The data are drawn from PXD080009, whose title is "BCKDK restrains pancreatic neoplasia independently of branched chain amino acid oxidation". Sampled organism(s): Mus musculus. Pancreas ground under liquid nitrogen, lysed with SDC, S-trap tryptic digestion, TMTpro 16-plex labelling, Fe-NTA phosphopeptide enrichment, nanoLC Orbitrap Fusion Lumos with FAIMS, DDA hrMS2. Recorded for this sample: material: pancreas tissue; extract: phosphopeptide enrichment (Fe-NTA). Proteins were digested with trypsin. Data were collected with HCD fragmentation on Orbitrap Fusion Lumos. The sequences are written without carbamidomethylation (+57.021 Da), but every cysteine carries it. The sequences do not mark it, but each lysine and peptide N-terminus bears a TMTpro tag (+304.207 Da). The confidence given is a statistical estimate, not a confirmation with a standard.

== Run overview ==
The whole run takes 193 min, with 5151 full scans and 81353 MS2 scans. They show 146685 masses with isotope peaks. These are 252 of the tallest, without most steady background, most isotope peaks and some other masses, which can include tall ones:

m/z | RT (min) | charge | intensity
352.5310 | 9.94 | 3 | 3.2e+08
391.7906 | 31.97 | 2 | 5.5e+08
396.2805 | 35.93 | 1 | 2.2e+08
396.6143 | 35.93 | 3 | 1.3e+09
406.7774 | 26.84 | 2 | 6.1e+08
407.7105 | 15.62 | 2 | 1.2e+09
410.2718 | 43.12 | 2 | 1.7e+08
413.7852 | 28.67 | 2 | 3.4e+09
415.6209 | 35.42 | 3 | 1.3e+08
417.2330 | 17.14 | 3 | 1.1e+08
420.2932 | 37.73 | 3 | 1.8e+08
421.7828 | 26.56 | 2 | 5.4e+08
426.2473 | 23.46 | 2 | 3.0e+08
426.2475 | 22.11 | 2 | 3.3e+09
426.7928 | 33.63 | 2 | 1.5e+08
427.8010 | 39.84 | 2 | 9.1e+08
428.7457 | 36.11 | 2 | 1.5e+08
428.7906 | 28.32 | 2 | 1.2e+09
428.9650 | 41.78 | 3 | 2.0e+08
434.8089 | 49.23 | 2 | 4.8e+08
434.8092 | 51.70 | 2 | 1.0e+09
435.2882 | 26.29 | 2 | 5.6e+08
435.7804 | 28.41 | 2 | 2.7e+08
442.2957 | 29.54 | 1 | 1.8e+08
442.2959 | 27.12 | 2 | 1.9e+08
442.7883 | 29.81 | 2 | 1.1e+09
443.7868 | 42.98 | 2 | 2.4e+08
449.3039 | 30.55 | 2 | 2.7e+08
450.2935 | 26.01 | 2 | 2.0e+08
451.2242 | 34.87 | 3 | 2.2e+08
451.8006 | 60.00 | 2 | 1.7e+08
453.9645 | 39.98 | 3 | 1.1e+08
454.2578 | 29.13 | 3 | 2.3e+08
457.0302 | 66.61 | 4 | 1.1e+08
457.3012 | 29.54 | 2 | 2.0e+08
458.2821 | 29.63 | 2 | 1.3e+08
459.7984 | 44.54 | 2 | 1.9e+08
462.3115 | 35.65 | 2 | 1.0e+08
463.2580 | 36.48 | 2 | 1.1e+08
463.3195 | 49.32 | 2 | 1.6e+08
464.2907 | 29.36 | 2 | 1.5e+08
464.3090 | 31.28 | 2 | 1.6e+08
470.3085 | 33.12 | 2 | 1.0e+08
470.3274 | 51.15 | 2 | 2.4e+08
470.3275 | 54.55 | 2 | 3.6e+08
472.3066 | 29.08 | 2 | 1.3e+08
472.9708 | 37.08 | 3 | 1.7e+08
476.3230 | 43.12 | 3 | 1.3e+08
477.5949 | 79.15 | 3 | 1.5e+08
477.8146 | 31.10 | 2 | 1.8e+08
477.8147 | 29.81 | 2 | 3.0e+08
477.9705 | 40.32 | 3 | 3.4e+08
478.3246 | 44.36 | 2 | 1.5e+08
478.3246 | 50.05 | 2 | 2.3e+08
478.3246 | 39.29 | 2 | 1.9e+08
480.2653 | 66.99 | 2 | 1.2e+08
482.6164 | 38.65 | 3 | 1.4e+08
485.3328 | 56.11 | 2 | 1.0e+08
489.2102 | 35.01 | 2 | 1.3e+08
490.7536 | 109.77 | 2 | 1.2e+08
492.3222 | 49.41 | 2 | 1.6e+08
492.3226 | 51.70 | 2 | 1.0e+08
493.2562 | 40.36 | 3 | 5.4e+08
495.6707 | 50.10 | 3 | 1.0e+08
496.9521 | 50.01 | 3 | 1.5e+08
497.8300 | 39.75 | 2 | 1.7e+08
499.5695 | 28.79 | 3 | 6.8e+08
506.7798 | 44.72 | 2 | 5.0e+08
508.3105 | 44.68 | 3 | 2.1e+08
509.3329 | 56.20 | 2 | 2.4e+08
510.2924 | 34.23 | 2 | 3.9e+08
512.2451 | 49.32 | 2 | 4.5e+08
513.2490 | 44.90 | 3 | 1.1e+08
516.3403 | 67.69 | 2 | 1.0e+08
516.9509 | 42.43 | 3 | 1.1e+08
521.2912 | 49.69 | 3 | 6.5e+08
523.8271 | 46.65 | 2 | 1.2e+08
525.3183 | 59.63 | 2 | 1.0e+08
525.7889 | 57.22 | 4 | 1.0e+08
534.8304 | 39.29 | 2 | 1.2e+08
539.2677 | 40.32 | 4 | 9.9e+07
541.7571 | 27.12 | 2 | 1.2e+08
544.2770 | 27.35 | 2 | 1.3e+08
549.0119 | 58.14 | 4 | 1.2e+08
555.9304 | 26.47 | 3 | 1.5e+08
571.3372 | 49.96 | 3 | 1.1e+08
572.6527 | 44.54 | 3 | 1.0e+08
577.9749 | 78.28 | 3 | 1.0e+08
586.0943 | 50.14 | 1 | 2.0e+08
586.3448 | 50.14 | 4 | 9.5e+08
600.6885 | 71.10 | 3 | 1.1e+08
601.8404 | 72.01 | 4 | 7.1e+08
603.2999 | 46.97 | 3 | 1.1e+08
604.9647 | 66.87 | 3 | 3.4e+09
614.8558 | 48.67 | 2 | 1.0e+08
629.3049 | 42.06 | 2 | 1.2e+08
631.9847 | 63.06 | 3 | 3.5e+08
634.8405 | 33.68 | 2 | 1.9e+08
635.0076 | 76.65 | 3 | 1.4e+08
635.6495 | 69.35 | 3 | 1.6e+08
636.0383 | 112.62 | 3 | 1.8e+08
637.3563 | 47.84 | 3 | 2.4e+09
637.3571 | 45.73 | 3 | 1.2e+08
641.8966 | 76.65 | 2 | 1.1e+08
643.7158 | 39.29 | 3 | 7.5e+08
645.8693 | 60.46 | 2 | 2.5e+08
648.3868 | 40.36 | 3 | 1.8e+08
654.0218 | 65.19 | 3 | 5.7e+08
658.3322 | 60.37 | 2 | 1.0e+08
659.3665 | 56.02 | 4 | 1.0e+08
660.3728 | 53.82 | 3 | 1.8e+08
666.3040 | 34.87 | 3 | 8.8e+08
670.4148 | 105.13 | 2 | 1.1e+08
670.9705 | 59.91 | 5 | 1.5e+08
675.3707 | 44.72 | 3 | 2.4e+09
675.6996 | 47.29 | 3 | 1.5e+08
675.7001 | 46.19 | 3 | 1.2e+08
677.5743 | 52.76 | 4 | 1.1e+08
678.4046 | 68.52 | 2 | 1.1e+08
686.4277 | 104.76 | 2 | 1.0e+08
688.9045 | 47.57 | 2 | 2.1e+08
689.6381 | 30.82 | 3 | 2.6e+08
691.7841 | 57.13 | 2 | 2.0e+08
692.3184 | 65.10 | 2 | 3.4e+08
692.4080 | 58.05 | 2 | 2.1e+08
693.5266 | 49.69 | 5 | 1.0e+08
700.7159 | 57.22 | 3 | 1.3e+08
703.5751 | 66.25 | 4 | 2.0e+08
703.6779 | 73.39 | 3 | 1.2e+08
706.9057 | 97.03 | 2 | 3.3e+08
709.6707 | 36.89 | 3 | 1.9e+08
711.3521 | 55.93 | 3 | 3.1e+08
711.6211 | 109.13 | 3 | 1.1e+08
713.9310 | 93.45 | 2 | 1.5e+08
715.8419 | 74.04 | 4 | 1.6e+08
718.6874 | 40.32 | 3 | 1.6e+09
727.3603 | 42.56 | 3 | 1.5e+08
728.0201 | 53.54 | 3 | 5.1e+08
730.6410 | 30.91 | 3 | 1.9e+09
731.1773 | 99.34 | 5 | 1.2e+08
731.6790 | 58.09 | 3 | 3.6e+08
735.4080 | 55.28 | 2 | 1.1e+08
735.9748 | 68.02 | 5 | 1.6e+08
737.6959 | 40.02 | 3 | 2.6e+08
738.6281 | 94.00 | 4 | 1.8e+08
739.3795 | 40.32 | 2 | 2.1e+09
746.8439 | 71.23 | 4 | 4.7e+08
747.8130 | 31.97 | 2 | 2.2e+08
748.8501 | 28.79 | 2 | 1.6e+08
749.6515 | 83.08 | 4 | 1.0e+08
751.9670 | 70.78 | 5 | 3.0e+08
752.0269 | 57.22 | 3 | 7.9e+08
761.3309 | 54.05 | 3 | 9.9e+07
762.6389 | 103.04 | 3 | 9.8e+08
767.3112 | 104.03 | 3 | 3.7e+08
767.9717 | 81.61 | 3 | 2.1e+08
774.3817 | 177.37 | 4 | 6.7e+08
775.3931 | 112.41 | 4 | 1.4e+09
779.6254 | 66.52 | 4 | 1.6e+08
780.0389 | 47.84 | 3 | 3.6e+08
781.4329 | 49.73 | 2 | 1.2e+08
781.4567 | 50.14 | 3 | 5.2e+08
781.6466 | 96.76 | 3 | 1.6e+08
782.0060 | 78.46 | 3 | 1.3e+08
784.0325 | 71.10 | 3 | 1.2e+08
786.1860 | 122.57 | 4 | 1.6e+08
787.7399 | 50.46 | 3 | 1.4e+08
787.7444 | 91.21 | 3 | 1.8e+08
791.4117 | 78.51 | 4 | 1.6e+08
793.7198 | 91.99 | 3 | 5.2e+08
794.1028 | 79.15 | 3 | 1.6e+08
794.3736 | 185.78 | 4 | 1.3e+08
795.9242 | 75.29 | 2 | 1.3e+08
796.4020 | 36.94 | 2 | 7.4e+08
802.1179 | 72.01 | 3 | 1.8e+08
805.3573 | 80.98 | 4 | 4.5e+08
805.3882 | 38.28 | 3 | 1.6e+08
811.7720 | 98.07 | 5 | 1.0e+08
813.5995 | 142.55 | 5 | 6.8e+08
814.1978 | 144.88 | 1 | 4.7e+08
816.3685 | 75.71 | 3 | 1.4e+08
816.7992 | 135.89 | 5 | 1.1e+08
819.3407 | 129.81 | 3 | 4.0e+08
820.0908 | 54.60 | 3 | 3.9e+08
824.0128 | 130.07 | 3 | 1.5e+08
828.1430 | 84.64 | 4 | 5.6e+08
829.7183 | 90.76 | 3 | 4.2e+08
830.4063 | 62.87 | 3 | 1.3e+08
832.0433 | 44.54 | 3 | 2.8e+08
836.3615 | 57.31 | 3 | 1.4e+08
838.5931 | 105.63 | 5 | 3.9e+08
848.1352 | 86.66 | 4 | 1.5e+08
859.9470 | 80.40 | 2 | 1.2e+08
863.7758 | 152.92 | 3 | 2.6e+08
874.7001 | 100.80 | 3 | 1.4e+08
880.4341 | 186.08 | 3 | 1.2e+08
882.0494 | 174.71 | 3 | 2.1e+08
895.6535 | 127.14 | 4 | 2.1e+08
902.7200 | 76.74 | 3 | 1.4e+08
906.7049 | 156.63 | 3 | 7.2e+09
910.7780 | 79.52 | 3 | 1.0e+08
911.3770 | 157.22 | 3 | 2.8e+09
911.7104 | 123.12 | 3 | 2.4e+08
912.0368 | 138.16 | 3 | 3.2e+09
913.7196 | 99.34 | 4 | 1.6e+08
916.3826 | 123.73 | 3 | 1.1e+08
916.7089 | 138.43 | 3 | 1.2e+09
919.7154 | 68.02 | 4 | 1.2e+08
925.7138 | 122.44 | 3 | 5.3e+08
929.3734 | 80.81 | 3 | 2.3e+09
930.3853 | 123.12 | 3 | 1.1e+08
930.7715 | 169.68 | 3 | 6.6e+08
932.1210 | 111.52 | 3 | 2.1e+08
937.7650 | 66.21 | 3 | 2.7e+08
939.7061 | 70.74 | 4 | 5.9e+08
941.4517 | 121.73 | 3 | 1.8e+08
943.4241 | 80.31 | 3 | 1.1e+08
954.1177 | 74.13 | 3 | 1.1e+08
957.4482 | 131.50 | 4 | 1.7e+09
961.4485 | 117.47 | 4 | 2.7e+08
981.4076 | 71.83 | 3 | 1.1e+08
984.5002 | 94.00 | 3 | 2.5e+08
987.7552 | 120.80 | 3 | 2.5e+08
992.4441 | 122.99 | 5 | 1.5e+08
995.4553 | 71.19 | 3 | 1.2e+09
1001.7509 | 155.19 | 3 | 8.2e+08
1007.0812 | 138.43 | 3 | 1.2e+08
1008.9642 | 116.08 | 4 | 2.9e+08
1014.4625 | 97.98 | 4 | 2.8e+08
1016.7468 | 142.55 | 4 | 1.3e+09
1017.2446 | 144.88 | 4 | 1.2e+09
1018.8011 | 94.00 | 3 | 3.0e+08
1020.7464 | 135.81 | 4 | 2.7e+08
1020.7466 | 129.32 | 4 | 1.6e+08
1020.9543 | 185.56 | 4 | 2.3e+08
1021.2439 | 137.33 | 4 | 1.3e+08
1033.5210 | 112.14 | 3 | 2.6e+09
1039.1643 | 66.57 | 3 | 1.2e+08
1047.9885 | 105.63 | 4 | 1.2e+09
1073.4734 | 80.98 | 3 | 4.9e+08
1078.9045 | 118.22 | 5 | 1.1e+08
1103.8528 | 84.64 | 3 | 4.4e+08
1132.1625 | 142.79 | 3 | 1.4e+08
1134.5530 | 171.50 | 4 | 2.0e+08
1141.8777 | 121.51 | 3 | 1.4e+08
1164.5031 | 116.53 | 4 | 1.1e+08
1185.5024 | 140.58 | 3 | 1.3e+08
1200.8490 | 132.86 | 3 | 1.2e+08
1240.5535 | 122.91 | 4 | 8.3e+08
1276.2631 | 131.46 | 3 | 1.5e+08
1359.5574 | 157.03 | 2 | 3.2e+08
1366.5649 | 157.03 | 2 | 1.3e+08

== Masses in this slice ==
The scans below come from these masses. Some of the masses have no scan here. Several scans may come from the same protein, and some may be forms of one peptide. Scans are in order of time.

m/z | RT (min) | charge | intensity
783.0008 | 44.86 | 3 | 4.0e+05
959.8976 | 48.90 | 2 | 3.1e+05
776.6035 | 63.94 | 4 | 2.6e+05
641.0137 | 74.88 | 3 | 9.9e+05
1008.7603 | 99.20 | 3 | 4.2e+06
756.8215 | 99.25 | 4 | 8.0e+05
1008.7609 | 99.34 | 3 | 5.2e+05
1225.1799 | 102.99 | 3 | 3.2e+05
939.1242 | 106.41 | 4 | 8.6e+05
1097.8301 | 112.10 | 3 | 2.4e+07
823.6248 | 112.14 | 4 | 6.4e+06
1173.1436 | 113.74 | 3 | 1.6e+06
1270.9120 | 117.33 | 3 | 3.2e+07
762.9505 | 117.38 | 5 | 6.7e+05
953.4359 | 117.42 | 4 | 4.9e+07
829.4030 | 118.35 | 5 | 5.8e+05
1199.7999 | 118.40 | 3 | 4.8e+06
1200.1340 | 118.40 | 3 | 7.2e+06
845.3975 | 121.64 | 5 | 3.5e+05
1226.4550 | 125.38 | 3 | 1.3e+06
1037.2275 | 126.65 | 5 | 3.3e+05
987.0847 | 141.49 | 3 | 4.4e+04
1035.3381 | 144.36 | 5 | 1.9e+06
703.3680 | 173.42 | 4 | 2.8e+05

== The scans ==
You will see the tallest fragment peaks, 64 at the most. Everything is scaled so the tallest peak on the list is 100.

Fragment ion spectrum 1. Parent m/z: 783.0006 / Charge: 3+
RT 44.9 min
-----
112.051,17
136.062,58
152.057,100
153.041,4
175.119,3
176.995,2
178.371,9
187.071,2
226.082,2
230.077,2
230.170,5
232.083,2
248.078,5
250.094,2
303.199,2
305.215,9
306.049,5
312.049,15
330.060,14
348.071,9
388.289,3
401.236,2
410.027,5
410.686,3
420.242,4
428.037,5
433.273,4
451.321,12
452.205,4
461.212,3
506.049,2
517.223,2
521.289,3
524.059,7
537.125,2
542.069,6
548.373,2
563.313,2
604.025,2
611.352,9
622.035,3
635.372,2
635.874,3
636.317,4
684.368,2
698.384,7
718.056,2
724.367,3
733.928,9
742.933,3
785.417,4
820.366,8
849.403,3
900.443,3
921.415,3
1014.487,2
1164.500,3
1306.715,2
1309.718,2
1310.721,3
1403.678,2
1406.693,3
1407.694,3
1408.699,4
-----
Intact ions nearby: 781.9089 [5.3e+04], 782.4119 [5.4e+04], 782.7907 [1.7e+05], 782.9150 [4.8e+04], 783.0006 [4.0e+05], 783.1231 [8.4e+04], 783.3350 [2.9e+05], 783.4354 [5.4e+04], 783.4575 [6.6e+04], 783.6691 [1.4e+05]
What each peak is: 451.321 = y1 +K, 611.352 = y2 +C, 698.384 = y3 +S, 785.417 = y4 +S, 900.443 = y5 +D, 1014.487 = y6 +N, 420.242 = b1 +D, 521.289 = b2 +T, 636.317 = b3 +D, 820.366 = b5-98, 921.415 = b6-98, 1164.500 = b8-98, 305.215 = cleaved tag
Top hit: DTDS(ph)DTQDANDSSCK, highly likely

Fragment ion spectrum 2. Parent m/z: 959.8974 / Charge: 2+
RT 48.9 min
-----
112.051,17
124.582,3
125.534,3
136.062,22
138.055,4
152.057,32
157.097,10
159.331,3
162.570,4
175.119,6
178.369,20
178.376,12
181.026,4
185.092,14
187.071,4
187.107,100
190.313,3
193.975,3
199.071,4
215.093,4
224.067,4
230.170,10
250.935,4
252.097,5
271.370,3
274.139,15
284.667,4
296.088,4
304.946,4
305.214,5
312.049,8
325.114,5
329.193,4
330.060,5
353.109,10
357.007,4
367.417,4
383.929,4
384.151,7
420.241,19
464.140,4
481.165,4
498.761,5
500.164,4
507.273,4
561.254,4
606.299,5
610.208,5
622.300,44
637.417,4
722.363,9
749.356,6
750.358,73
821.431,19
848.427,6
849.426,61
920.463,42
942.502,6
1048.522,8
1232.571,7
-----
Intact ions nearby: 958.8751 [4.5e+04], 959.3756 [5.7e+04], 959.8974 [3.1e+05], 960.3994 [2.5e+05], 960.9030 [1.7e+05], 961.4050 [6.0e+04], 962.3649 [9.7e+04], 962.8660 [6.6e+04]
What each peak is: 187.107 = y2 +PA, 274.139 = y3 +S, 420.241 = b1 +D, 507.273 = b2 +S, 622.300 = b3 +D, 750.358 = b4 +Q, 849.426 = b5 +V, 920.463 = b6 +A, 1048.522 = b7 +Q, 1232.571 = b9-98, 722.363 = a4, 821.431 = a5, 157.097 = int(SP-28), 185.092 = int(SP), 187.071 = int(GE), 305.214 = cleaved tag
Top hit: DSDQVAQS(ph)DGEESPA, highly likely; alternatively DSDQVAQSDGEES(ph)PA, less likely

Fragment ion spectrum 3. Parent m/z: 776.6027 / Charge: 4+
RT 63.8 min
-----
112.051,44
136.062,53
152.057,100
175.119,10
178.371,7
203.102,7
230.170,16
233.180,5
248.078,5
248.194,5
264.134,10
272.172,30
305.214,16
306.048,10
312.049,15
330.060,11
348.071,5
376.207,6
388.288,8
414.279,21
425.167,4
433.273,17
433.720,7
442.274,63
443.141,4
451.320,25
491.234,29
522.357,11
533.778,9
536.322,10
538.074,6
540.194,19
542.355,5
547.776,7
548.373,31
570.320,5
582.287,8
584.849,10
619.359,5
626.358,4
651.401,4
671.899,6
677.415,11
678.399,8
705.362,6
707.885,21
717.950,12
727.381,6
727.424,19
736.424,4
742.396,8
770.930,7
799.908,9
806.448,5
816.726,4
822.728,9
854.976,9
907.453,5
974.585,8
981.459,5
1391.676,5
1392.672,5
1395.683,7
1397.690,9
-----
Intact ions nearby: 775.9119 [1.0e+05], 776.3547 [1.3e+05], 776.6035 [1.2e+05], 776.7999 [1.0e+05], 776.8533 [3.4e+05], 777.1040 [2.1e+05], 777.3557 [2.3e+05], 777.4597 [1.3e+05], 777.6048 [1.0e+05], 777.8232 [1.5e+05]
What each peak is: 175.119 = y1 +R, 272.172 = y2 +P, 442.274 = b1 +H, 376.207 = b4(2+) +PPD, 433.720 = b5(2+) +D, 981.459 = b6 +D, 491.234 = b6(2+), 547.776 = b7(2+) +L, 707.885 = y10-98(2+), 582.287 = b8-98(2+), 414.279 = a1, 425.167 = int(PPDD), 443.141 = int(PDDD), 540.194 = int(PPDDD), 305.214 = cleaved tag
Top hit: HPPDDDLS(ph)QDSPEQEASKS(ph)PR, about even; alternatively HPPDDDLSQDS(ph)PEQEASKS(ph)PR, less likely; alternatively HPPDDDLS(ph)QDSPEQEAS(ph)KSPR, less likely; alternatively HPPDDDLSQDS(ph)PEQEAS(ph)KSPR, less likely

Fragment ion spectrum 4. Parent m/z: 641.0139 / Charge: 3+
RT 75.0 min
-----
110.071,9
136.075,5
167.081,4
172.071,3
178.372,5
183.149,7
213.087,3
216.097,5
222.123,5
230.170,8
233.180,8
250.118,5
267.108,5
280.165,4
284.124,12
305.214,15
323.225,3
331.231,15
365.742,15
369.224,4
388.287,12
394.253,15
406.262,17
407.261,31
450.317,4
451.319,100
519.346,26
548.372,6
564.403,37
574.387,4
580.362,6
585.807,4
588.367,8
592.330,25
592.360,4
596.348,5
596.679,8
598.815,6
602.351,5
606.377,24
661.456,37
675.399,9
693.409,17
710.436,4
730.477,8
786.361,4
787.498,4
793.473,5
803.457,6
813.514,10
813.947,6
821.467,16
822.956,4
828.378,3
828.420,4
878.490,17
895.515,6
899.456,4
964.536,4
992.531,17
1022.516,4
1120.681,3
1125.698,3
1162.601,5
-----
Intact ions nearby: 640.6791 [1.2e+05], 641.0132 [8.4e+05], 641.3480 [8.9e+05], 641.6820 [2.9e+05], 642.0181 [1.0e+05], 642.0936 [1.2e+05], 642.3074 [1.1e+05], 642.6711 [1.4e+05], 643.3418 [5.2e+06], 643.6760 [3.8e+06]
What each peak is: 451.319 = y1 +K, 564.403 = y2 +L, 661.456 = y3 +P, 331.231 = y3(2+), 406.262 = b1 +T, 519.346 = b2 +L, 606.377 = b3 +S, 693.409 = b4 +S, 821.467 = b5 +Q, 878.490 = b6 +G, 992.531 = b7 +N, 730.477 = y4-98, 365.742 = y4-98(2+), 588.367 = b3-18, 675.399 = b4-18, 803.457 = b5-18, 1162.601 = b9-98, 793.473 = a5, 964.536 = a7, 172.071 = int(GN), 216.097 = int(SQ), 305.214 = cleaved tag
Top hit: TLSSQGNTS(ph)PLK, almost certain

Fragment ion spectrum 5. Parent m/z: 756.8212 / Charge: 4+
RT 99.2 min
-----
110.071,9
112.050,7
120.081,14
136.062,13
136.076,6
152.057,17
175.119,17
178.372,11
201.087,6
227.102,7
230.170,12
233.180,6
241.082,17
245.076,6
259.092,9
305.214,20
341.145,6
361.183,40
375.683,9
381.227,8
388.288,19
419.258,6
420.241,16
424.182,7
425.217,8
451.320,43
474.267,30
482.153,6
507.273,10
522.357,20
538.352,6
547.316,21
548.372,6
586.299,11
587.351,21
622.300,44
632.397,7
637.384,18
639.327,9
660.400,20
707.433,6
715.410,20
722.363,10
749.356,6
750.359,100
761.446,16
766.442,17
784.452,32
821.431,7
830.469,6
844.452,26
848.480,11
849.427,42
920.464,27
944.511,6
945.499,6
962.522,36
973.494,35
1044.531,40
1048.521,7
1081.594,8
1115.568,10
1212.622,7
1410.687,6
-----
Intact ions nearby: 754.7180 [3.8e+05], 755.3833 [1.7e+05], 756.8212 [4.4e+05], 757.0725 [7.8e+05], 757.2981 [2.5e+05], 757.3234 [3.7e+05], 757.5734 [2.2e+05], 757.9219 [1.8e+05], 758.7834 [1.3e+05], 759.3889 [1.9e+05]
Compared with scan 2, this peptide measures about 1105.48 Da heavier. Shared peaks include that scan's b1, b2, b3, b4, b5, b6 and b7.
What each peak is: 175.119 = y1 +R, 361.183 = y3 +GE, 474.267 = y4 +L, 587.351 = y5 +L, 715.410 = y6 +Q, 844.452 = y7 +E, 973.494 = y8 +E, 1044.531 = y9 +A, 1115.568 = y10 +A, 1212.622 = y11 +P, 420.241 = b1 +D, 507.273 = b2 +S, 622.300 = b3 +D, 750.359 = b4 +Q, 849.427 = b5 +V, 920.464 = b6 +A, 1048.521 = b7 +Q, 1410.687 = y13-98, 722.363 = a4, 821.431 = a5, 201.087 = int(AE), 241.082 = int(EE-18), 259.092 = int(EE), 305.214 = cleaved tag
Top hit: DSDQVAQS(ph)DGEES(ph)PAAEEQLLGER, almost certain

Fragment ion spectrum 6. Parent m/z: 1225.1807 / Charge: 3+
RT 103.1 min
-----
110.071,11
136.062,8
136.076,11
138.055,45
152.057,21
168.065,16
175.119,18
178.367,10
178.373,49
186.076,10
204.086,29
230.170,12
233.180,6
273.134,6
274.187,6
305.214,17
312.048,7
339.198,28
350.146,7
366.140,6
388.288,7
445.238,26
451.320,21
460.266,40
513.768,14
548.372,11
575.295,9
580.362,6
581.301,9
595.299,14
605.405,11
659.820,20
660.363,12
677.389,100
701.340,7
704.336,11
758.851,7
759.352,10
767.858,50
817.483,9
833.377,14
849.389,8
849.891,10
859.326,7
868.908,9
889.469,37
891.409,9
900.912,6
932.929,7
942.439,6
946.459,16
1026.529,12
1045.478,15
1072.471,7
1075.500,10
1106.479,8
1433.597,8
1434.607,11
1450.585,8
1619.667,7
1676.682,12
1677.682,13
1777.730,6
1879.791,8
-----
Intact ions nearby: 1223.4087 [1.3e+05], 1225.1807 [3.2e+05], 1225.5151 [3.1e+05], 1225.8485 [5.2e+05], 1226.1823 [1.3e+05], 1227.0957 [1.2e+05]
What each peak is: 175.119 = y1 +R, 274.187 = y2 +V, 460.266 = y3 +W, 575.295 = y4 +D, 704.336 = y5 +E, 833.377 = y6 +E, 946.459 = y7 +L, 1075.500 = y8 +E, 859.326 = y13(2+), 677.389 = b3 +RTD, 339.198 = b3(2+), 889.469 = b5 +PD, 445.238 = b5(2+), 1026.529 = b6 +H, 513.768 = b6(2+), 595.299 = b7(2+) +Y, 659.820 = b8(2+) +E, 767.858 = b10(2+) +TD, 849.389 = b11(2+) +Y, 1433.597 = y11-98, 1619.667 = y13-98, 1676.682 = y14-98, 1777.730 = y15-98, 660.363 = b3-17, 701.340 = b9-18(2+), 758.851 = b10-18(2+), 350.146 = int(PDH), 110.071 = imm(H), 136.076 = imm(Y), 305.214 = cleaved tag, 759.352 = b10-18(2+) 13C, 849.891 = b11(2+) 13C, 1434.607 = y11-98 13C, 1677.682 = y14-98 13C
Top hit: RTDPDHYETDYTTGGES(ph)CEELEEDWVR, almost certain

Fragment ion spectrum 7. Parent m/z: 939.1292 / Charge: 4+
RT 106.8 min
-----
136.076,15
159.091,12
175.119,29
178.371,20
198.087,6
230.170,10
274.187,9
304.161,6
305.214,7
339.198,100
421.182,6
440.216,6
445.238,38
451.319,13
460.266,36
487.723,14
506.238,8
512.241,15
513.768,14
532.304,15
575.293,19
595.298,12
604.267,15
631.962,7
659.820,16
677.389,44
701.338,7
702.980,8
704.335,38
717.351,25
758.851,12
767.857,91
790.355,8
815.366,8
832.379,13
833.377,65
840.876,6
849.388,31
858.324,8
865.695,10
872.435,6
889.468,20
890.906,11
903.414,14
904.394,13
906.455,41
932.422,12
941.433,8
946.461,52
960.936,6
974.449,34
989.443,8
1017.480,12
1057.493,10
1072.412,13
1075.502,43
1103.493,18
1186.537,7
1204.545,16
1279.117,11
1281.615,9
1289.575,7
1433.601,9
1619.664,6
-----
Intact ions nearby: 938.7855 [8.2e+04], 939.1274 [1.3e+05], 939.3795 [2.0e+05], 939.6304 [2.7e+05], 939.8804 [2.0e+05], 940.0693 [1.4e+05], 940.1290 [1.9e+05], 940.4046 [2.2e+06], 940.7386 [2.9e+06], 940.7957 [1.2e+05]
Compared with scan 6, this peptide measures about 79.97 Da heavier. Shared peaks include that scan's y1, y2, y3, y4, y5, y6, y7 and y8.
What each peak is: 175.119 = y1 +R, 274.187 = y2 +V, 460.266 = y3 +W, 575.293 = y4 +D, 704.335 = y5 +E, 833.377 = y6 +E, 946.461 = y7 +L, 1075.502 = y8 +E, 1204.545 = y9 +E, 677.389 = b3 +RTD, 339.198 = b3(2+), 889.468 = b5 +PD, 445.238 = b5(2+), 513.768 = b6(2+) +H, 595.298 = b7(2+) +Y, 659.820 = b8(2+) +E, 440.216 = b8(3+), 767.857 = b10(2+) +TD, 512.241 = b10(3+), 849.388 = b11(2+) +Y, 815.366 = y6-18, 1057.493 = y8-18, 1186.537 = y9-18, 1433.601 = y11-98, 1619.664 = y13-98, 872.435 = b5-17, 701.338 = b9-18(2+), 758.851 = b10-18(2+), 840.876 = b11-17(2+), 890.906 = b12-98(2+), 941.433 = b13-98(2+), 136.076 = imm(Y), 159.091 = imm(W), 305.214 = cleaved tag
Top hit: RTDPDHYETDYT(ph)TGGES(ph)CEELEEDWVR, more likely than not; alternatively RTDPDHYET(ph)DYTTGGES(ph)CEELEEDWVR, less likely; alternatively RTDPDHYETDYTT(ph)GGES(ph)CEELEEDWVR, less likely

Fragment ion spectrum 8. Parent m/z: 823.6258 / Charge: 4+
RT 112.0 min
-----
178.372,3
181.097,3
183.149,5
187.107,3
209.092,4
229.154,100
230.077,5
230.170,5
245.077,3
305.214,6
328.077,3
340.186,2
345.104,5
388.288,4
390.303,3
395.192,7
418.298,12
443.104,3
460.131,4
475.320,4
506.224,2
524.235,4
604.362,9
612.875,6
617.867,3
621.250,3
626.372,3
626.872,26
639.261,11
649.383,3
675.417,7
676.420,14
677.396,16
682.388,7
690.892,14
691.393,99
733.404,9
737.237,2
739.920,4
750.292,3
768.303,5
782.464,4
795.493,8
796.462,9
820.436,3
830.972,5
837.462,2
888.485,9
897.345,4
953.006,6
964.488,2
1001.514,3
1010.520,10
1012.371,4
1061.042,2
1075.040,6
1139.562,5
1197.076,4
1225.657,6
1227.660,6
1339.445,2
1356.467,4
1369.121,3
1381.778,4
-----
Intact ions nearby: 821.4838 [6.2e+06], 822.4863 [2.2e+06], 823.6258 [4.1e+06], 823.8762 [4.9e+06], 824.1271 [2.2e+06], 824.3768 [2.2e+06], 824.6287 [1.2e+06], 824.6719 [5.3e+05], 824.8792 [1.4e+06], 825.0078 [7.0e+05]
What each peak is: 229.154 = y2 +PI, 418.298 = b1 +L, 475.320 = b2 +G, 604.362 = b3 +E, 733.404 = b4 +E, 820.436 = b5 +S, 626.872 = b6(2+) +K, 1381.778 = b7 +E, 691.393 = b7(2+), 739.920 = b8(2+) +P, 796.462 = b9(2+) +L, 340.186 = y3-18, 617.867 = b6-18(2+), 682.388 = b7-18(2+), 830.972 = b10-98(2+), 888.485 = b11-98(2+), 953.006 = b12-98(2+), 1010.520 = b13-98(2+), 1075.040 = b14-98(2+), 1139.562 = b15-98(2+), 1197.076 = b16-98(2+), 1369.121 = b19-98(2+), 390.303 = a1, 230.077 = int(DN), 245.077 = int(DE), 345.104 = int(DND), 460.131 = int(DNDD), 649.383 = int(ESK), 737.237 = int(PLS(ph)DED), 305.214 = cleaved tag
Top hit: LGEESKEPLS(ph)DEDEEDNDDVEPI, almost certain

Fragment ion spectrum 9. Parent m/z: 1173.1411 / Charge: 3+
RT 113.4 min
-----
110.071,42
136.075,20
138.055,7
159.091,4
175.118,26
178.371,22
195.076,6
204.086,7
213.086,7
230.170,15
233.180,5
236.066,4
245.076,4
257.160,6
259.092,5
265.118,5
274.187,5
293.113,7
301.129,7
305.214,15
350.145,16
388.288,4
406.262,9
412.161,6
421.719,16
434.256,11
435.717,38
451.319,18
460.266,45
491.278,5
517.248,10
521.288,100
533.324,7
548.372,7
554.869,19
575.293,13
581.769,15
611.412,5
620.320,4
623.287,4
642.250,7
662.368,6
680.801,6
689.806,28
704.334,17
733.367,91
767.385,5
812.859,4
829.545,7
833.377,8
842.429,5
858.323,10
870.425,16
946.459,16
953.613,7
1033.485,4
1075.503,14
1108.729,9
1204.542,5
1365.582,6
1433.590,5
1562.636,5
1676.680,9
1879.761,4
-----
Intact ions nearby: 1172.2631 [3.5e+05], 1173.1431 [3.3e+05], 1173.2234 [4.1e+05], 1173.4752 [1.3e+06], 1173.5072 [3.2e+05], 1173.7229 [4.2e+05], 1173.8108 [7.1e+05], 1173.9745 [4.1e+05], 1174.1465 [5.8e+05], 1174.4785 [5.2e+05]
What each peak is: 175.118 = y1 +R, 274.187 = y2 +V, 460.266 = y3 +W, 575.293 = y4 +D, 704.334 = y5 +E, 833.377 = y6 +E, 946.459 = y7 +L, 1075.503 = y8 +E, 1204.542 = y9 +E, 406.262 = b1 +T, 521.288 = b2 +D, 733.367 = b4 +PD, 870.425 = b5 +H, 435.717 = b5(2+), 1033.485 = b6 +Y, 517.248 = b6(2+), 581.769 = b7(2+) +E, 689.806 = b9(2+) +TD, 257.160 = y2-17, 1433.590 = y11-98, 1562.636 = y12-98, 1676.680 = y14-98, 623.287 = b8-18(2+), 680.801 = b9-18(2+), 812.859 = b11-18(2+), 842.429 = a5, 213.086 = int(DP), 245.076 = int(ED), 259.092 = int(EE), 265.118 = int(YT), 293.113 = int(YE), 301.129 = int(HY), 350.145 = int(PDH), 642.250 = int(PDHYE), 110.071 = imm(H), 136.075 = imm(Y), 159.091 = imm(W), 305.214 = cleaved tag
Top hit: TDPDHYETDYTTGGES(ph)CEELEEDWVR, about even; alternatively TDPDHYET(ph)DYTTGGESCEELEEDWVR, about even

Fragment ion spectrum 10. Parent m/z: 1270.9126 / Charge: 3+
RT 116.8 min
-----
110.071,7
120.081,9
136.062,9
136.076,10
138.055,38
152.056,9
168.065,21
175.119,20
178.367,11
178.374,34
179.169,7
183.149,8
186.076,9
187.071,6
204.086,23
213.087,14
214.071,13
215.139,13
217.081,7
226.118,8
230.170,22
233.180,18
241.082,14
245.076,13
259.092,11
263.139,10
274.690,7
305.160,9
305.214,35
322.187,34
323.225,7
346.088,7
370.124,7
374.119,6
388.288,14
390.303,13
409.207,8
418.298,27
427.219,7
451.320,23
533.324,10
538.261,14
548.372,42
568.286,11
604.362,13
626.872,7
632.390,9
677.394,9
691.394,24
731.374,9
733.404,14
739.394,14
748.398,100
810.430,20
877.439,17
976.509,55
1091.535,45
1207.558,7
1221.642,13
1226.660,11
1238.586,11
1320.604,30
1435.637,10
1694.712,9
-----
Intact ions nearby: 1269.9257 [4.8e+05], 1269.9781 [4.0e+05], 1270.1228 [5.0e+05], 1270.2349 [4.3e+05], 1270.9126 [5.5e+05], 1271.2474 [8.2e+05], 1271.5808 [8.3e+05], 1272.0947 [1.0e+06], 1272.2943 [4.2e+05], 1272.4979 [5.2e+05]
Relative to scan 8, the neutral mass is about 519.24 Da heavier. Recurring here: that scan's b1, b3, b4, b6(2+) and b7(2+). Shifted by that mass: that scan's y2 to 748.398 (y6 here).
What each peak is: 175.119 = y1 +R, 322.187 = y2 +F, 226.118 = y3(2+) +E, 538.261 = y4 +S, 748.398 = y6 +PI, 877.439 = y7 +E, 976.509 = y8 +V, 1091.535 = y9 +D, 1320.604 = y11 +ND, 1435.637 = y12 +D, 418.298 = b1 +L, 604.362 = b3 +GE, 733.404 = b4 +E, 626.872 = b6(2+) +SK, 691.394 = b7(2+) +E, 305.160 = y2-17, 731.374 = y6-17, 390.303 = a1, 187.071 = int(GE), 217.081 = int(ES), 241.082 = int(EE-18), 245.076 = int(DE), 259.092 = int(EE), 374.119 = int(EDE), 427.219 = int(EPIS), 120.081 = imm(F), 305.214 = cleaved tag
Top hit: LGEESKEPLS(ph)DEDEEDNDDVEPISEFR, almost certain

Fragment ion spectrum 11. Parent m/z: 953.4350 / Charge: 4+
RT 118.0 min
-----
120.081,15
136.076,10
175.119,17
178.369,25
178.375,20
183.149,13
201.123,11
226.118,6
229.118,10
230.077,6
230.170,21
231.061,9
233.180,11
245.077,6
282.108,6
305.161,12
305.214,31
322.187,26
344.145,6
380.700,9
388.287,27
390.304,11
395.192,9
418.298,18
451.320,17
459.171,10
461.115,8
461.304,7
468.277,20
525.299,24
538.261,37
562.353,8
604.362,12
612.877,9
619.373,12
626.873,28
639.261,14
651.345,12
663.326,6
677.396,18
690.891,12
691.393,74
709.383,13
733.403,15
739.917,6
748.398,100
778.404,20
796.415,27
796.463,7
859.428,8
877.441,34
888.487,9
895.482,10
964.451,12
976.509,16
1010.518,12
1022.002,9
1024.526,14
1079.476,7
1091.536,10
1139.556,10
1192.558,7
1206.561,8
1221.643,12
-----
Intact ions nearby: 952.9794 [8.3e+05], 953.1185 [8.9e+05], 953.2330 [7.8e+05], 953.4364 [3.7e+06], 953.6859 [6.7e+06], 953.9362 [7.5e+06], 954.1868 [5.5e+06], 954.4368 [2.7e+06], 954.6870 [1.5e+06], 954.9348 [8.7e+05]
The same neutral mass as scan 10, in a different charge state. The peaks in common include scan 10's y1, y2, y3(2+), y4, y6, y7, y8 and y9.
What each peak is: 175.119 = y1 +R, 322.187 = y2 +F, 226.118 = y3(2+) +E, 538.261 = y4 +S, 651.345 = y5 +I, 748.398 = y6 +P, 877.441 = y7 +E, 976.509 = y8 +V, 1091.536 = y9 +D, 1206.561 = y10 +D, 418.298 = b1 +L, 604.362 = b3 +GE, 733.403 = b4 +E, 626.873 = b6(2+) +SK, 691.393 = b7(2+) +E, 739.917 = b8(2+) +P, 796.463 = b9(2+) +L, 305.161 = y2-17, 859.428 = y7-18, 888.487 = b11-98(2+), 1010.518 = b13-98(2+), 1139.556 = b15-98(2+), 390.304 = a1, 201.123 = int(IS), 229.118 = int(VE), 230.077 = int(DN), 231.061 = int(DD), 245.077 = int(DE), 344.145 = int(DVE), 459.171 = int(DDVE), 562.353 = int(KE), 120.081 = imm(F), 305.214 = cleaved tag
Top hit: LGEESKEPLS(ph)DEDEEDNDDVEPISEFR, almost certain

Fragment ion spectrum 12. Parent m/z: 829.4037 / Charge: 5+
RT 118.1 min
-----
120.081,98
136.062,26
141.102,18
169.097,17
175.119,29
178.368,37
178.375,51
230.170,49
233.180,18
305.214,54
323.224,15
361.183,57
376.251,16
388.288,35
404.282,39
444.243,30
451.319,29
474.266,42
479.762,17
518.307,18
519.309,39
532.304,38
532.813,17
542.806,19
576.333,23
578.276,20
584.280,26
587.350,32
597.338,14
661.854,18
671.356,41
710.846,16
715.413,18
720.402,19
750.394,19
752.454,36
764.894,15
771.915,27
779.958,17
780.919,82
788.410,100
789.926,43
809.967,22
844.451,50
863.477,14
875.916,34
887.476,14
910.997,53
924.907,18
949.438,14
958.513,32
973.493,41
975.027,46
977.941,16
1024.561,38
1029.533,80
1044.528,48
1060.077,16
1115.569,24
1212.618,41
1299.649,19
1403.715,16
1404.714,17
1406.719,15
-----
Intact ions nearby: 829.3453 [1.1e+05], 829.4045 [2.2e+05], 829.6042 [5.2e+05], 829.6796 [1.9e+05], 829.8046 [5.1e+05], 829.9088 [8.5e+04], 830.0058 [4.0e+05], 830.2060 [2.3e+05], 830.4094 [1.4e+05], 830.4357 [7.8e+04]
Relative to scan 5, the neutral mass is about 1118.73 Da heavier. Shared peaks include scan 5's y4, y5, y6, y7, y8, y9, y10 and y11.
What each peak is: 175.119 = y1 +R, 361.183 = y3 +GE, 474.266 = y4 +L, 587.350 = y5 +L, 715.413 = y6 +Q, 844.451 = y7 +E, 973.493 = y8 +E, 1044.528 = y9 +A, 1115.569 = y10 +A, 1212.618 = y11 +P, 1299.649 = y12 +S, 404.282 = b1 +V, 519.309 = b2 +D, 576.333 = b3 +G, 788.410 = b5 +PD, 887.476 = b6 +V, 958.513 = b7 +A, 752.454 = b9(2+) +LK, 809.967 = b10(2+) +D, 910.997 = b12(2+) +SD, 975.027 = b13(2+) +Q, 1024.561 = b14(2+) +V, 1060.077 = b15(2+) +A, 141.102 = int(PA-28), 169.097 = int(PA), 750.394 = int(KDSD), 305.214 = cleaved tag
Top hit: VDGPDVALKDSDQVAQS(ph)DGEESPAAEEQLLGER, about even; alternatively VDGPDVALKDSDQVAQSDGEES(ph)PAAEEQLLGER, about even

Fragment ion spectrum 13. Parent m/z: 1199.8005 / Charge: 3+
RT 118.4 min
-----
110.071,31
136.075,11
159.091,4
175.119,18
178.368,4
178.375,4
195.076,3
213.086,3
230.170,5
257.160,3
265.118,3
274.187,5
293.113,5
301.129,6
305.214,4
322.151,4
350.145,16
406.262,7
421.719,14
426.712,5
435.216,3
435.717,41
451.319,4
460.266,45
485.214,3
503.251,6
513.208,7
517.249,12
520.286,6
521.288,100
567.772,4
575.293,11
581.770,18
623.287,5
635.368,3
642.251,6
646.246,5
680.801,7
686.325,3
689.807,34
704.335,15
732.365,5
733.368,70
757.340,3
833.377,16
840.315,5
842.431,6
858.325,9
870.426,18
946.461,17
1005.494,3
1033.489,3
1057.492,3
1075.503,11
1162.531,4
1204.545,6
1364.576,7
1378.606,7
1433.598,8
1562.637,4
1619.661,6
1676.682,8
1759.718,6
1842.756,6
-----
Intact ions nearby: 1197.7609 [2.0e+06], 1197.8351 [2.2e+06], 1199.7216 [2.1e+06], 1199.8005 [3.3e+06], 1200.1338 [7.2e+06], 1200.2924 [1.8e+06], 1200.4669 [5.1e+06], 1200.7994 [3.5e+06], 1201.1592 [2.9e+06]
What each peak is: 175.119 = y1 +R, 274.187 = y2 +V, 460.266 = y3 +W, 575.293 = y4 +D, 704.335 = y5 +E, 833.377 = y6 +E, 946.461 = y7 +L, 1075.503 = y8 +E, 1204.545 = y9 +E, 1364.576 = y10 +C, 406.262 = b1 +T, 521.288 = b2 +D, 733.368 = b4 +PD, 870.426 = b5 +H, 435.717 = b5(2+), 1033.489 = b6 +Y, 517.249 = b6(2+), 1162.531 = b7 +E, 581.770 = b7(2+), 1378.606 = b9 +TD, 689.807 = b9(2+), 257.160 = y2-17, 686.325 = y5-18, 1057.492 = y8-18, 1433.598 = y11-98, 1562.637 = y12-98, 1619.661 = y13-98, 1676.682 = y14-98, 426.712 = b5-18(2+), 623.287 = b8-18(2+), 680.801 = b9-18(2+), 842.431 = a5, 1005.494 = a6, 213.086 = int(DP), 265.118 = int(YE-28), 293.113 = int(YE), 301.129 = int(HY), 350.145 = int(PDH), 513.208 = int(PDHY), 642.251 = int(PDHYE), 110.071 = imm(H), 136.075 = imm(Y), 159.091 = imm(W), 305.214 = cleaved tag
Top hit: TDPDHYETDY(ph)TTGGES(ph)CEELEEDWVR, less likely; alternatively TDPDHYETDYTT(ph)GGES(ph)CEELEEDWVR, less likely; alternatively TDPDHYETDYT(ph)TGGES(ph)CEELEEDWVR, less likely; alternatively TDPDHYET(ph)DYTTGGES(ph)CEELEEDWVR, less likely

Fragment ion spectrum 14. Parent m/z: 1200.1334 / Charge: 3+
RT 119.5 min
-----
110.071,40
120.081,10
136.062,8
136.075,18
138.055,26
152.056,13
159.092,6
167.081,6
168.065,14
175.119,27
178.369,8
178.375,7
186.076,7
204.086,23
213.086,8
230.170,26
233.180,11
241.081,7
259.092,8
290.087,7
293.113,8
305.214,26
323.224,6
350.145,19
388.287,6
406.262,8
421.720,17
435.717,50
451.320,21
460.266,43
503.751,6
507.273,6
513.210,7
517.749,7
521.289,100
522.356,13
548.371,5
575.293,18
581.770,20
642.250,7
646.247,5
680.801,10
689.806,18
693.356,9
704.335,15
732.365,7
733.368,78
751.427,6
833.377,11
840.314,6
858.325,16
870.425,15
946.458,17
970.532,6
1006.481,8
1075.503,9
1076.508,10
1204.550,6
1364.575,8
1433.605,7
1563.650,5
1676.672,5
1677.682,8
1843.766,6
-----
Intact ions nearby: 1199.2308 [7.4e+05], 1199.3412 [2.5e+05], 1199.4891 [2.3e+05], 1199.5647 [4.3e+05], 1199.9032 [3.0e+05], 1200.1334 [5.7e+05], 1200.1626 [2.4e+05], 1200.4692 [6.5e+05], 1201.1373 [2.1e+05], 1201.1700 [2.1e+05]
What each peak is: 175.119 = y1 +R, 460.266 = y3 +WV, 575.293 = y4 +D, 704.335 = y5 +E, 833.377 = y6 +E, 946.458 = y7 +L, 1075.503 = y8 +E, 1204.550 = y9 +E, 1364.575 = y10 +C, 406.262 = b1 +T, 521.289 = b2 +D, 733.368 = b4 +PD, 870.425 = b5 +H, 435.717 = b5(2+), 581.770 = b7(2+) +YE, 689.806 = b9(2+) +TD, 1433.605 = y11-98, 1676.672 = y14-98, 680.801 = b9-18(2+), 213.086 = int(DP), 241.081 = int(EE-18), 259.092 = int(EE), 293.113 = int(YE), 350.145 = int(PDH), 513.210 = int(PDHY), 642.250 = int(PDHYE), 110.071 = imm(H), 136.075 = imm(Y), 159.092 = imm(W), 305.214 = cleaved tag, 1076.508 = y8 13C, 1677.682 = y14-98 13C
Top hit: TDPDHYETDY(ph)TTGGES(ph)CEELEEDWVR picked at isotope +1, less likely; alternatively TDPDHYETDYTT(ph)GGES(ph)CEELEEDWVR picked at isotope +1, less likely; alternatively TDPDHYET(ph)DYTTGGES(ph)CEELEEDWVR picked at isotope +1, less likely; alternatively TDPDHYETDYT(ph)TGGES(ph)CEELEEDWVR picked at isotope +1, less likely

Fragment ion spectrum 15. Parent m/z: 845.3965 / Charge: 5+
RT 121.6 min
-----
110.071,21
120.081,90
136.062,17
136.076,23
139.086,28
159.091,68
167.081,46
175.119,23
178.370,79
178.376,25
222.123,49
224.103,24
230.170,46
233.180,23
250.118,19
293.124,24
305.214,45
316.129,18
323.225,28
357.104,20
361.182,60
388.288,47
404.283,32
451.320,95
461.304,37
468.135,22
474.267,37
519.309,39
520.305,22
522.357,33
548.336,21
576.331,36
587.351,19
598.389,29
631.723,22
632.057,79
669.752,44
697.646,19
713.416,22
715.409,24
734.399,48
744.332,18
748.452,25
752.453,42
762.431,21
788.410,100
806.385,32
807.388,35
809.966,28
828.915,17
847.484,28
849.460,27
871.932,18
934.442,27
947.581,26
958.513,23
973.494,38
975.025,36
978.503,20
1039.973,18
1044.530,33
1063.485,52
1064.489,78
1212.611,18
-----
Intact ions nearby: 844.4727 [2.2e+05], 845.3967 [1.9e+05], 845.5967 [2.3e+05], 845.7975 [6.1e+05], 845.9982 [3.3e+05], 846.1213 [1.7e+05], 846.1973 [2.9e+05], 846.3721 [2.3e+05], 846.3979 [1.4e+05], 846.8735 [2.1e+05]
Compared with scan 5, this peptide measures about 1198.69 Da heavier. The peaks in common include scan 5's y1, y3, y4, y5, y6, y8, y9 and y11.
What each peak is: 175.119 = y1 +R, 361.182 = y3 +GE, 474.267 = y4 +L, 587.351 = y5 +L, 715.409 = y6 +Q, 973.494 = y8 +EE, 1044.530 = y9 +A, 1212.611 = y11 +PA, 404.283 = b1 +V, 519.309 = b2 +D, 576.331 = b3 +G, 788.410 = b5 +PD, 958.513 = b7 +VA, 752.453 = b9(2+) +LK, 809.966 = b10(2+) +D, 975.025 = b13(2+) +SDQ, 548.336 = a3, 748.452 = int(LKDS), 305.214 = cleaved tag
Top hit: VDGPDVALKDSDQVAQS(ph)DGEES(ph)PAAEEQLLGER, highly likely

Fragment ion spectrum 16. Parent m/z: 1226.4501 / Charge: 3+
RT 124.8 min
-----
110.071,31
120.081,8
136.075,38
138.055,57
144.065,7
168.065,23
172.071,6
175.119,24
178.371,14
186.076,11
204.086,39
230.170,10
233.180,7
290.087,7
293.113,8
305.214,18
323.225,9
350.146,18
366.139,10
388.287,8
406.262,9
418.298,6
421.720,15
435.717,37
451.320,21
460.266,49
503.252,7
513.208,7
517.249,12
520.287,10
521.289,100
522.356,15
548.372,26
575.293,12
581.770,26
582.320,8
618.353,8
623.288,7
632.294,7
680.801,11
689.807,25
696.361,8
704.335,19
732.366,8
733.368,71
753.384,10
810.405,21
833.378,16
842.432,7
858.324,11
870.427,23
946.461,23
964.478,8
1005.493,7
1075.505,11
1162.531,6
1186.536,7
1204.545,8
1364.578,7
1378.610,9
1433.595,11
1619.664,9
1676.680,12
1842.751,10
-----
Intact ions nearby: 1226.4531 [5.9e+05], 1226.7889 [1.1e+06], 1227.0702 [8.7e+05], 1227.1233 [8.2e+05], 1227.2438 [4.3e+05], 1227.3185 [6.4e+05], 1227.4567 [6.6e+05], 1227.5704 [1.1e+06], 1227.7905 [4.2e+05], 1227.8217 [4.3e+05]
What each peak is: 175.119 = y1 +R, 460.266 = y3 +WV, 575.293 = y4 +D, 704.335 = y5 +E, 833.378 = y6 +E, 946.461 = y7 +L, 1075.505 = y8 +E, 1204.545 = y9 +E, 1364.578 = y10 +C, 406.262 = b1 +T, 521.289 = b2 +D, 733.368 = b4 +PD, 870.427 = b5 +H, 435.717 = b5(2+), 517.249 = b6(2+) +Y, 1162.531 = b7 +E, 581.770 = b7(2+), 632.294 = b8(2+) +T, 1378.610 = b9 +D, 689.807 = b9(2+), 1186.536 = y9-18, 1433.595 = y11-98, 1619.664 = y13-98, 1676.680 = y14-98, 623.288 = b8-18(2+), 680.801 = b9-18(2+), 842.432 = a5, 293.113 = int(YE), 350.146 = int(PDH), 513.208 = int(PDHY), 110.071 = imm(H), 136.075 = imm(Y), 305.214 = cleaved tag
Top hit: TDPDHYETDY(ph)TT(ph)GGES(ph)CEELEEDWVR, less likely; alternatively TDPDHYETDY(ph)T(ph)TGGES(ph)CEELEEDWVR, less likely; alternatively TDPDHYETDYT(ph)T(ph)GGES(ph)CEELEEDWVR, less likely

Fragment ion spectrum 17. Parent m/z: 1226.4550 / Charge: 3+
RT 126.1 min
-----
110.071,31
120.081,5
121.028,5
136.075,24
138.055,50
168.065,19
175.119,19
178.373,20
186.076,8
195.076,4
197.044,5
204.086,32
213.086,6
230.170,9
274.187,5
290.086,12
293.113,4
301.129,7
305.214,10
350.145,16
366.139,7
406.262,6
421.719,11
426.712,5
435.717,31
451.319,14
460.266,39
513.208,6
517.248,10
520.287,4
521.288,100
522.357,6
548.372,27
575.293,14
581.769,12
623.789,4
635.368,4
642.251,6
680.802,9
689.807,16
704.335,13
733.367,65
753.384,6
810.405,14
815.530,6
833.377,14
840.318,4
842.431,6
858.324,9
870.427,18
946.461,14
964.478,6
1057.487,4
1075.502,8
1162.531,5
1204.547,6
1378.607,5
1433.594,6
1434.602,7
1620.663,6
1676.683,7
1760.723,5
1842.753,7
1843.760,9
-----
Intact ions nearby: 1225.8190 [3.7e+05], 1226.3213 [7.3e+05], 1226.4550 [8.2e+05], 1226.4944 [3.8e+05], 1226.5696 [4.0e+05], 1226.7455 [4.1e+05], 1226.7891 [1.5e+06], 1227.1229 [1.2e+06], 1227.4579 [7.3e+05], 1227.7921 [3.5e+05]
What each peak is: 175.119 = y1 +R, 274.187 = y2 +V, 460.266 = y3 +W, 575.293 = y4 +D, 704.335 = y5 +E, 833.377 = y6 +E, 946.461 = y7 +L, 1075.502 = y8 +E, 1204.547 = y9 +E, 406.262 = b1 +T, 521.288 = b2 +D, 733.367 = b4 +PD, 870.427 = b5 +H, 435.717 = b5(2+), 517.248 = b6(2+) +Y, 1162.531 = b7 +E, 581.769 = b7(2+), 1378.607 = b9 +TD, 689.807 = b9(2+), 1057.487 = y8-18, 1433.594 = y11-98, 1676.683 = y14-98, 426.712 = b5-18(2+), 680.802 = b9-18(2+), 842.431 = a5, 213.086 = int(DP), 293.113 = int(YE), 301.129 = int(HY), 350.145 = int(PDH), 513.208 = int(PDHY), 642.251 = int(PDHYE), 110.071 = imm(H), 136.075 = imm(Y), 305.214 = cleaved tag, 1434.602 = y11-98 13C
Top hit: TDPDHYETDY(ph)TT(ph)GGES(ph)CEELEEDWVR, less likely; alternatively TDPDHYETDY(ph)T(ph)TGGES(ph)CEELEEDWVR, less likely; alternatively TDPDHYETDYT(ph)T(ph)GGES(ph)CEELEEDWVR, less likely

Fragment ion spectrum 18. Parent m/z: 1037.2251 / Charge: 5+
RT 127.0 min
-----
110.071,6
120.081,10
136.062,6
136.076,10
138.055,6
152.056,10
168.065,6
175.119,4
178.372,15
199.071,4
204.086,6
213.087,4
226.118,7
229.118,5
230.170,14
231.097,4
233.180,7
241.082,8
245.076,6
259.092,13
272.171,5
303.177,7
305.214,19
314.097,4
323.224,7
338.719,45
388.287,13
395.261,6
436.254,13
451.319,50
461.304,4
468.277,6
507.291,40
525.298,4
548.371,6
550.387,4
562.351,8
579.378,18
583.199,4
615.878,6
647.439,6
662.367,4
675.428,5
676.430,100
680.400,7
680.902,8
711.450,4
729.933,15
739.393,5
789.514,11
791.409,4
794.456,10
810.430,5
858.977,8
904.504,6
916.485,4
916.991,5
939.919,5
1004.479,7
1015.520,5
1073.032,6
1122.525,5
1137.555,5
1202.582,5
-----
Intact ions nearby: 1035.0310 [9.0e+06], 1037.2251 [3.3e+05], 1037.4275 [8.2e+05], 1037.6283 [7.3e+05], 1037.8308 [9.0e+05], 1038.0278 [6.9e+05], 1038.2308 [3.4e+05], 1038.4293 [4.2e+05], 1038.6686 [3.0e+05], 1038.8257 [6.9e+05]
What each peak is: none
Top hit: none found

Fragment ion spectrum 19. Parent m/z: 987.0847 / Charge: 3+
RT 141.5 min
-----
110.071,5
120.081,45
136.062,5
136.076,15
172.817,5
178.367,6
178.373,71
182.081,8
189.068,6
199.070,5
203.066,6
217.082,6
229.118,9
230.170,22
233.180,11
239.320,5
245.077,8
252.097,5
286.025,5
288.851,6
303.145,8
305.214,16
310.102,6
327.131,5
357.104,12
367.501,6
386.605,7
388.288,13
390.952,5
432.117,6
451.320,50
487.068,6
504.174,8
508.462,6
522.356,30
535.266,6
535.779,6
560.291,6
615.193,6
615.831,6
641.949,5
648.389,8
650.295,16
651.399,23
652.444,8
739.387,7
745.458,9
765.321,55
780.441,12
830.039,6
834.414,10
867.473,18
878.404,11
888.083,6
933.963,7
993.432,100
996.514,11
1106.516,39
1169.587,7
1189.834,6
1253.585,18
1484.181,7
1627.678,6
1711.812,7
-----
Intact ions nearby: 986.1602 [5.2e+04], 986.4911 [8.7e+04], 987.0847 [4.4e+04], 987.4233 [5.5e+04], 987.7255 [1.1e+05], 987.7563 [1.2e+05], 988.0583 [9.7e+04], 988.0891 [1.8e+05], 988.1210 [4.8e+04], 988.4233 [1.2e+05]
What each peak is: none
Top hit: no reliable match

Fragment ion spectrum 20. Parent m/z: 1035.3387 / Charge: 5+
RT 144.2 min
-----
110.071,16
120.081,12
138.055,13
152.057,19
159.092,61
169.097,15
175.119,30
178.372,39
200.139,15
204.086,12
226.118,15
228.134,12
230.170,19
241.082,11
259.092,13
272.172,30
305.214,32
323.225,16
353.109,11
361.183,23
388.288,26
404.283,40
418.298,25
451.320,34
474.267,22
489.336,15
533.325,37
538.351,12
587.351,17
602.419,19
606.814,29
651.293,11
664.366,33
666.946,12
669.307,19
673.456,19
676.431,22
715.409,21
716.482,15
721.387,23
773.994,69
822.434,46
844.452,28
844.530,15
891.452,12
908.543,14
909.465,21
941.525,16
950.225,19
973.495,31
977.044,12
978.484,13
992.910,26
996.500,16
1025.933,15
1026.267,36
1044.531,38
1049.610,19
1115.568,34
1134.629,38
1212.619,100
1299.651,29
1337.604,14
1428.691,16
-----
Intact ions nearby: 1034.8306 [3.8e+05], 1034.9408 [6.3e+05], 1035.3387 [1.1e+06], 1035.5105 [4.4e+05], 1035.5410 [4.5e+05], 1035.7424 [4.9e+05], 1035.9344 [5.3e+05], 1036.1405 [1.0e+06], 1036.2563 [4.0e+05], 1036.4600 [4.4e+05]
What each peak is: 175.119 = y1 +R, 361.183 = y3 +GE, 474.267 = y4 +L, 587.351 = y5 +L, 715.409 = y6 +Q, 844.452 = y7 +E, 973.495 = y8 +E, 1044.531 = y9 +A, 1115.568 = y10 +A, 1212.619 = y11 +P, 606.814 = y11(2+), 1299.651 = y12 +S, 1428.691 = y13 +E, 418.298 = b1 +I, 489.336 = b2 +A, 602.419 = b3 +L, 673.456 = b4 +A, 666.946 = b7(2+) +LNK, 716.482 = b8(2+) +V, 773.994 = b9(2+) +D, 908.543 = b12(2+) +GPD, 844.530 = b16(3+), 950.225 = b19(3+) +DSD, 992.910 = b20(3+) +Q, 1025.933 = b21(3+) +V, 1049.610 = b22(3+) +A, 169.097 = int(PA), 200.139 = int(LN-28), 228.134 = int(LN), 241.082 = int(EE-18), 259.092 = int(EE), 305.214 = cleaved tag, 1026.267 = b21(3+) 13C
Top hit: IALALNKVDGPDVALKDSDQVAQS(ph)DGEESPAAEEQLLGER picked at isotope +2, about even; alternatively IALALNKVDGPDVALKDS(ph)DQVAQSDGEESPAAEEQLLGER picked at isotope +2, about even

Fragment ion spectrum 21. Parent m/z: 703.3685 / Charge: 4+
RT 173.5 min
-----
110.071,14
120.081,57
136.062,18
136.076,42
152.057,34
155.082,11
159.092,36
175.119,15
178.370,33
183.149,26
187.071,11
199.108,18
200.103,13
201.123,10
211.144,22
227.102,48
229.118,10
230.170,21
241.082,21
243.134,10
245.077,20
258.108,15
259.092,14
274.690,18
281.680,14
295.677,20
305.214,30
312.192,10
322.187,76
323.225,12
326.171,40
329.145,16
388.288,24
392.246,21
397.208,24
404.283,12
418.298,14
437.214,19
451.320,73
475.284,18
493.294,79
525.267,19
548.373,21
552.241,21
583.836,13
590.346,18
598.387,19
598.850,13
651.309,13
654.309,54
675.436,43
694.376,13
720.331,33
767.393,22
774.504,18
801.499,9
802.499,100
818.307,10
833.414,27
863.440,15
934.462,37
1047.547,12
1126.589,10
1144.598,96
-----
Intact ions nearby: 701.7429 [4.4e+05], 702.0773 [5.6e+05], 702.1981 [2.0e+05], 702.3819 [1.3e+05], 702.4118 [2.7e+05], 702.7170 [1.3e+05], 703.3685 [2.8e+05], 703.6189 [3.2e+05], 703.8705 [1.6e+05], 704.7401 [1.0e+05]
What each peak is: 175.119 = y1 +R, 322.187 = y2 +F, 437.214 = y3 +D, 552.241 = y4 +D, 651.309 = y5 +V, 818.307 = y6 +S(ph), 392.246 = b1 +S, 493.294 = b2 +T, 590.346 = b3 +P, 802.499 = b5 +LV, 720.331 = y6-98, 833.414 = y7-98, 934.462 = y8-98, 1047.547 = y9-98, 1144.598 = y10-98, 475.284 = b2-18, 774.504 = a5, 312.192 = int(TPL), 326.171 = int(VPE), 329.145 = int(AQE), 397.208 = int(PEVA), 525.267 = int(PEVAQ), 654.309 = int(PEVAQE), 120.081 = imm(F), 305.214 = cleaved tag
Top hit: STPLVPEVAQEIPLTLS(ph)VDDFR, almost certain

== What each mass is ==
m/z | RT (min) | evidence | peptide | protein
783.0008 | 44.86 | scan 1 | DTDS(ph)DTQDANDSSCK | Dlgap4
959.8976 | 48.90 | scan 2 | DSDQVAQS(ph)DGEESPA (site uncertain) | Sec31a
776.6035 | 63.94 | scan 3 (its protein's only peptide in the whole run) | HPPDDDLS(ph)QDSPEQEASKS(ph)PR (site uncertain) | Foxj2 (rests on one peptide)
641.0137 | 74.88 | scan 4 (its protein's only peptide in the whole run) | TLSSQGNTS(ph)PLK | Lpxn (rests on one peptide)
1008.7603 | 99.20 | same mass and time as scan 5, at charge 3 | DSDQVAQS(ph)DGEES(ph)PAAEEQLLGER | Sec31a
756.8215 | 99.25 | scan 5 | DSDQVAQS(ph)DGEES(ph)PAAEEQLLGER | Sec31a
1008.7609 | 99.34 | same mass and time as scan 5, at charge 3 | DSDQVAQS(ph)DGEES(ph)PAAEEQLLGER | Sec31a
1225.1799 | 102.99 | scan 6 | RTDPDHYETDYTTGGES(ph)CEELEEDWVR | Ocln
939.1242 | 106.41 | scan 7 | RTDPDHYETDYT(ph)TGGES(ph)CEELEEDWVR (site uncertain) | Ocln
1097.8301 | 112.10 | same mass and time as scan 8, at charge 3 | LGEESKEPLS(ph)DEDEEDNDDVEPI | Clns1a
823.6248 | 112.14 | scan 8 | LGEESKEPLS(ph)DEDEEDNDDVEPI | Clns1a
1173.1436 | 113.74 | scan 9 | TDPDHYETDYTTGGES(ph)CEELEEDWVR (site uncertain) | Ocln
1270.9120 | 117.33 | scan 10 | LGEESKEPLS(ph)DEDEEDNDDVEPISEFR | Clns1a
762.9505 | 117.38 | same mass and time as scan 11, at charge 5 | LGEESKEPLS(ph)DEDEEDNDDVEPISEFR | Clns1a
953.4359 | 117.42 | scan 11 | LGEESKEPLS(ph)DEDEEDNDDVEPISEFR | Clns1a
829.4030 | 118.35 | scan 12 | VDGPDVALKDSDQVAQS(ph)DGEESPAAEEQLLGER (site uncertain) | Sec31a
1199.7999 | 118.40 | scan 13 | TDPDHYETDY(ph)TTGGES(ph)CEELEEDWVR (site uncertain) | Ocln
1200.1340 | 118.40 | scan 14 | TDPDHYETDY(ph)TTGGES(ph)CEELEEDWVR picked at isotope +1 (site uncertain) | Ocln
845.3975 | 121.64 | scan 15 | VDGPDVALKDSDQVAQS(ph)DGEES(ph)PAAEEQLLGER | Sec31a
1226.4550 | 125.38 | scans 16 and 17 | TDPDHYETDY(ph)TT(ph)GGES(ph)CEELEEDWVR (site uncertain) | Ocln
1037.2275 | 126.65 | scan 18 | unknown | -
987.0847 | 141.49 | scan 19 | unknown | -
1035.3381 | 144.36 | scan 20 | IALALNKVDGPDVALKDSDQVAQS(ph)DGEESPAAEEQLLGER picked at isotope +2 (site uncertain) | Sec31a
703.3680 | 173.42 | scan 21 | STPLVPEVAQEIPLTLS(ph)VDDFR | Ocln

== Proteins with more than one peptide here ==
- Scans 2, 5, 12, 15 and 20: 4 peptides of Protein transport protein Sec31A (Sec31a, Q3UPL0). These scans cover residues 503-542 of its 1230 residues.
- Scans 6, 7, 9, 13, 14, 16, 17 and 21: 3 peptides of Occludin (Ocln, Q61146). These scans cover residues 342-363 and 391-417 of its 521 residues.
- Scans 8, 10 and 11: 2 peptides of Methylosome subunit pICln (Clns1a, Q923F1). These scans cover residues 91-117 of its 241 residues.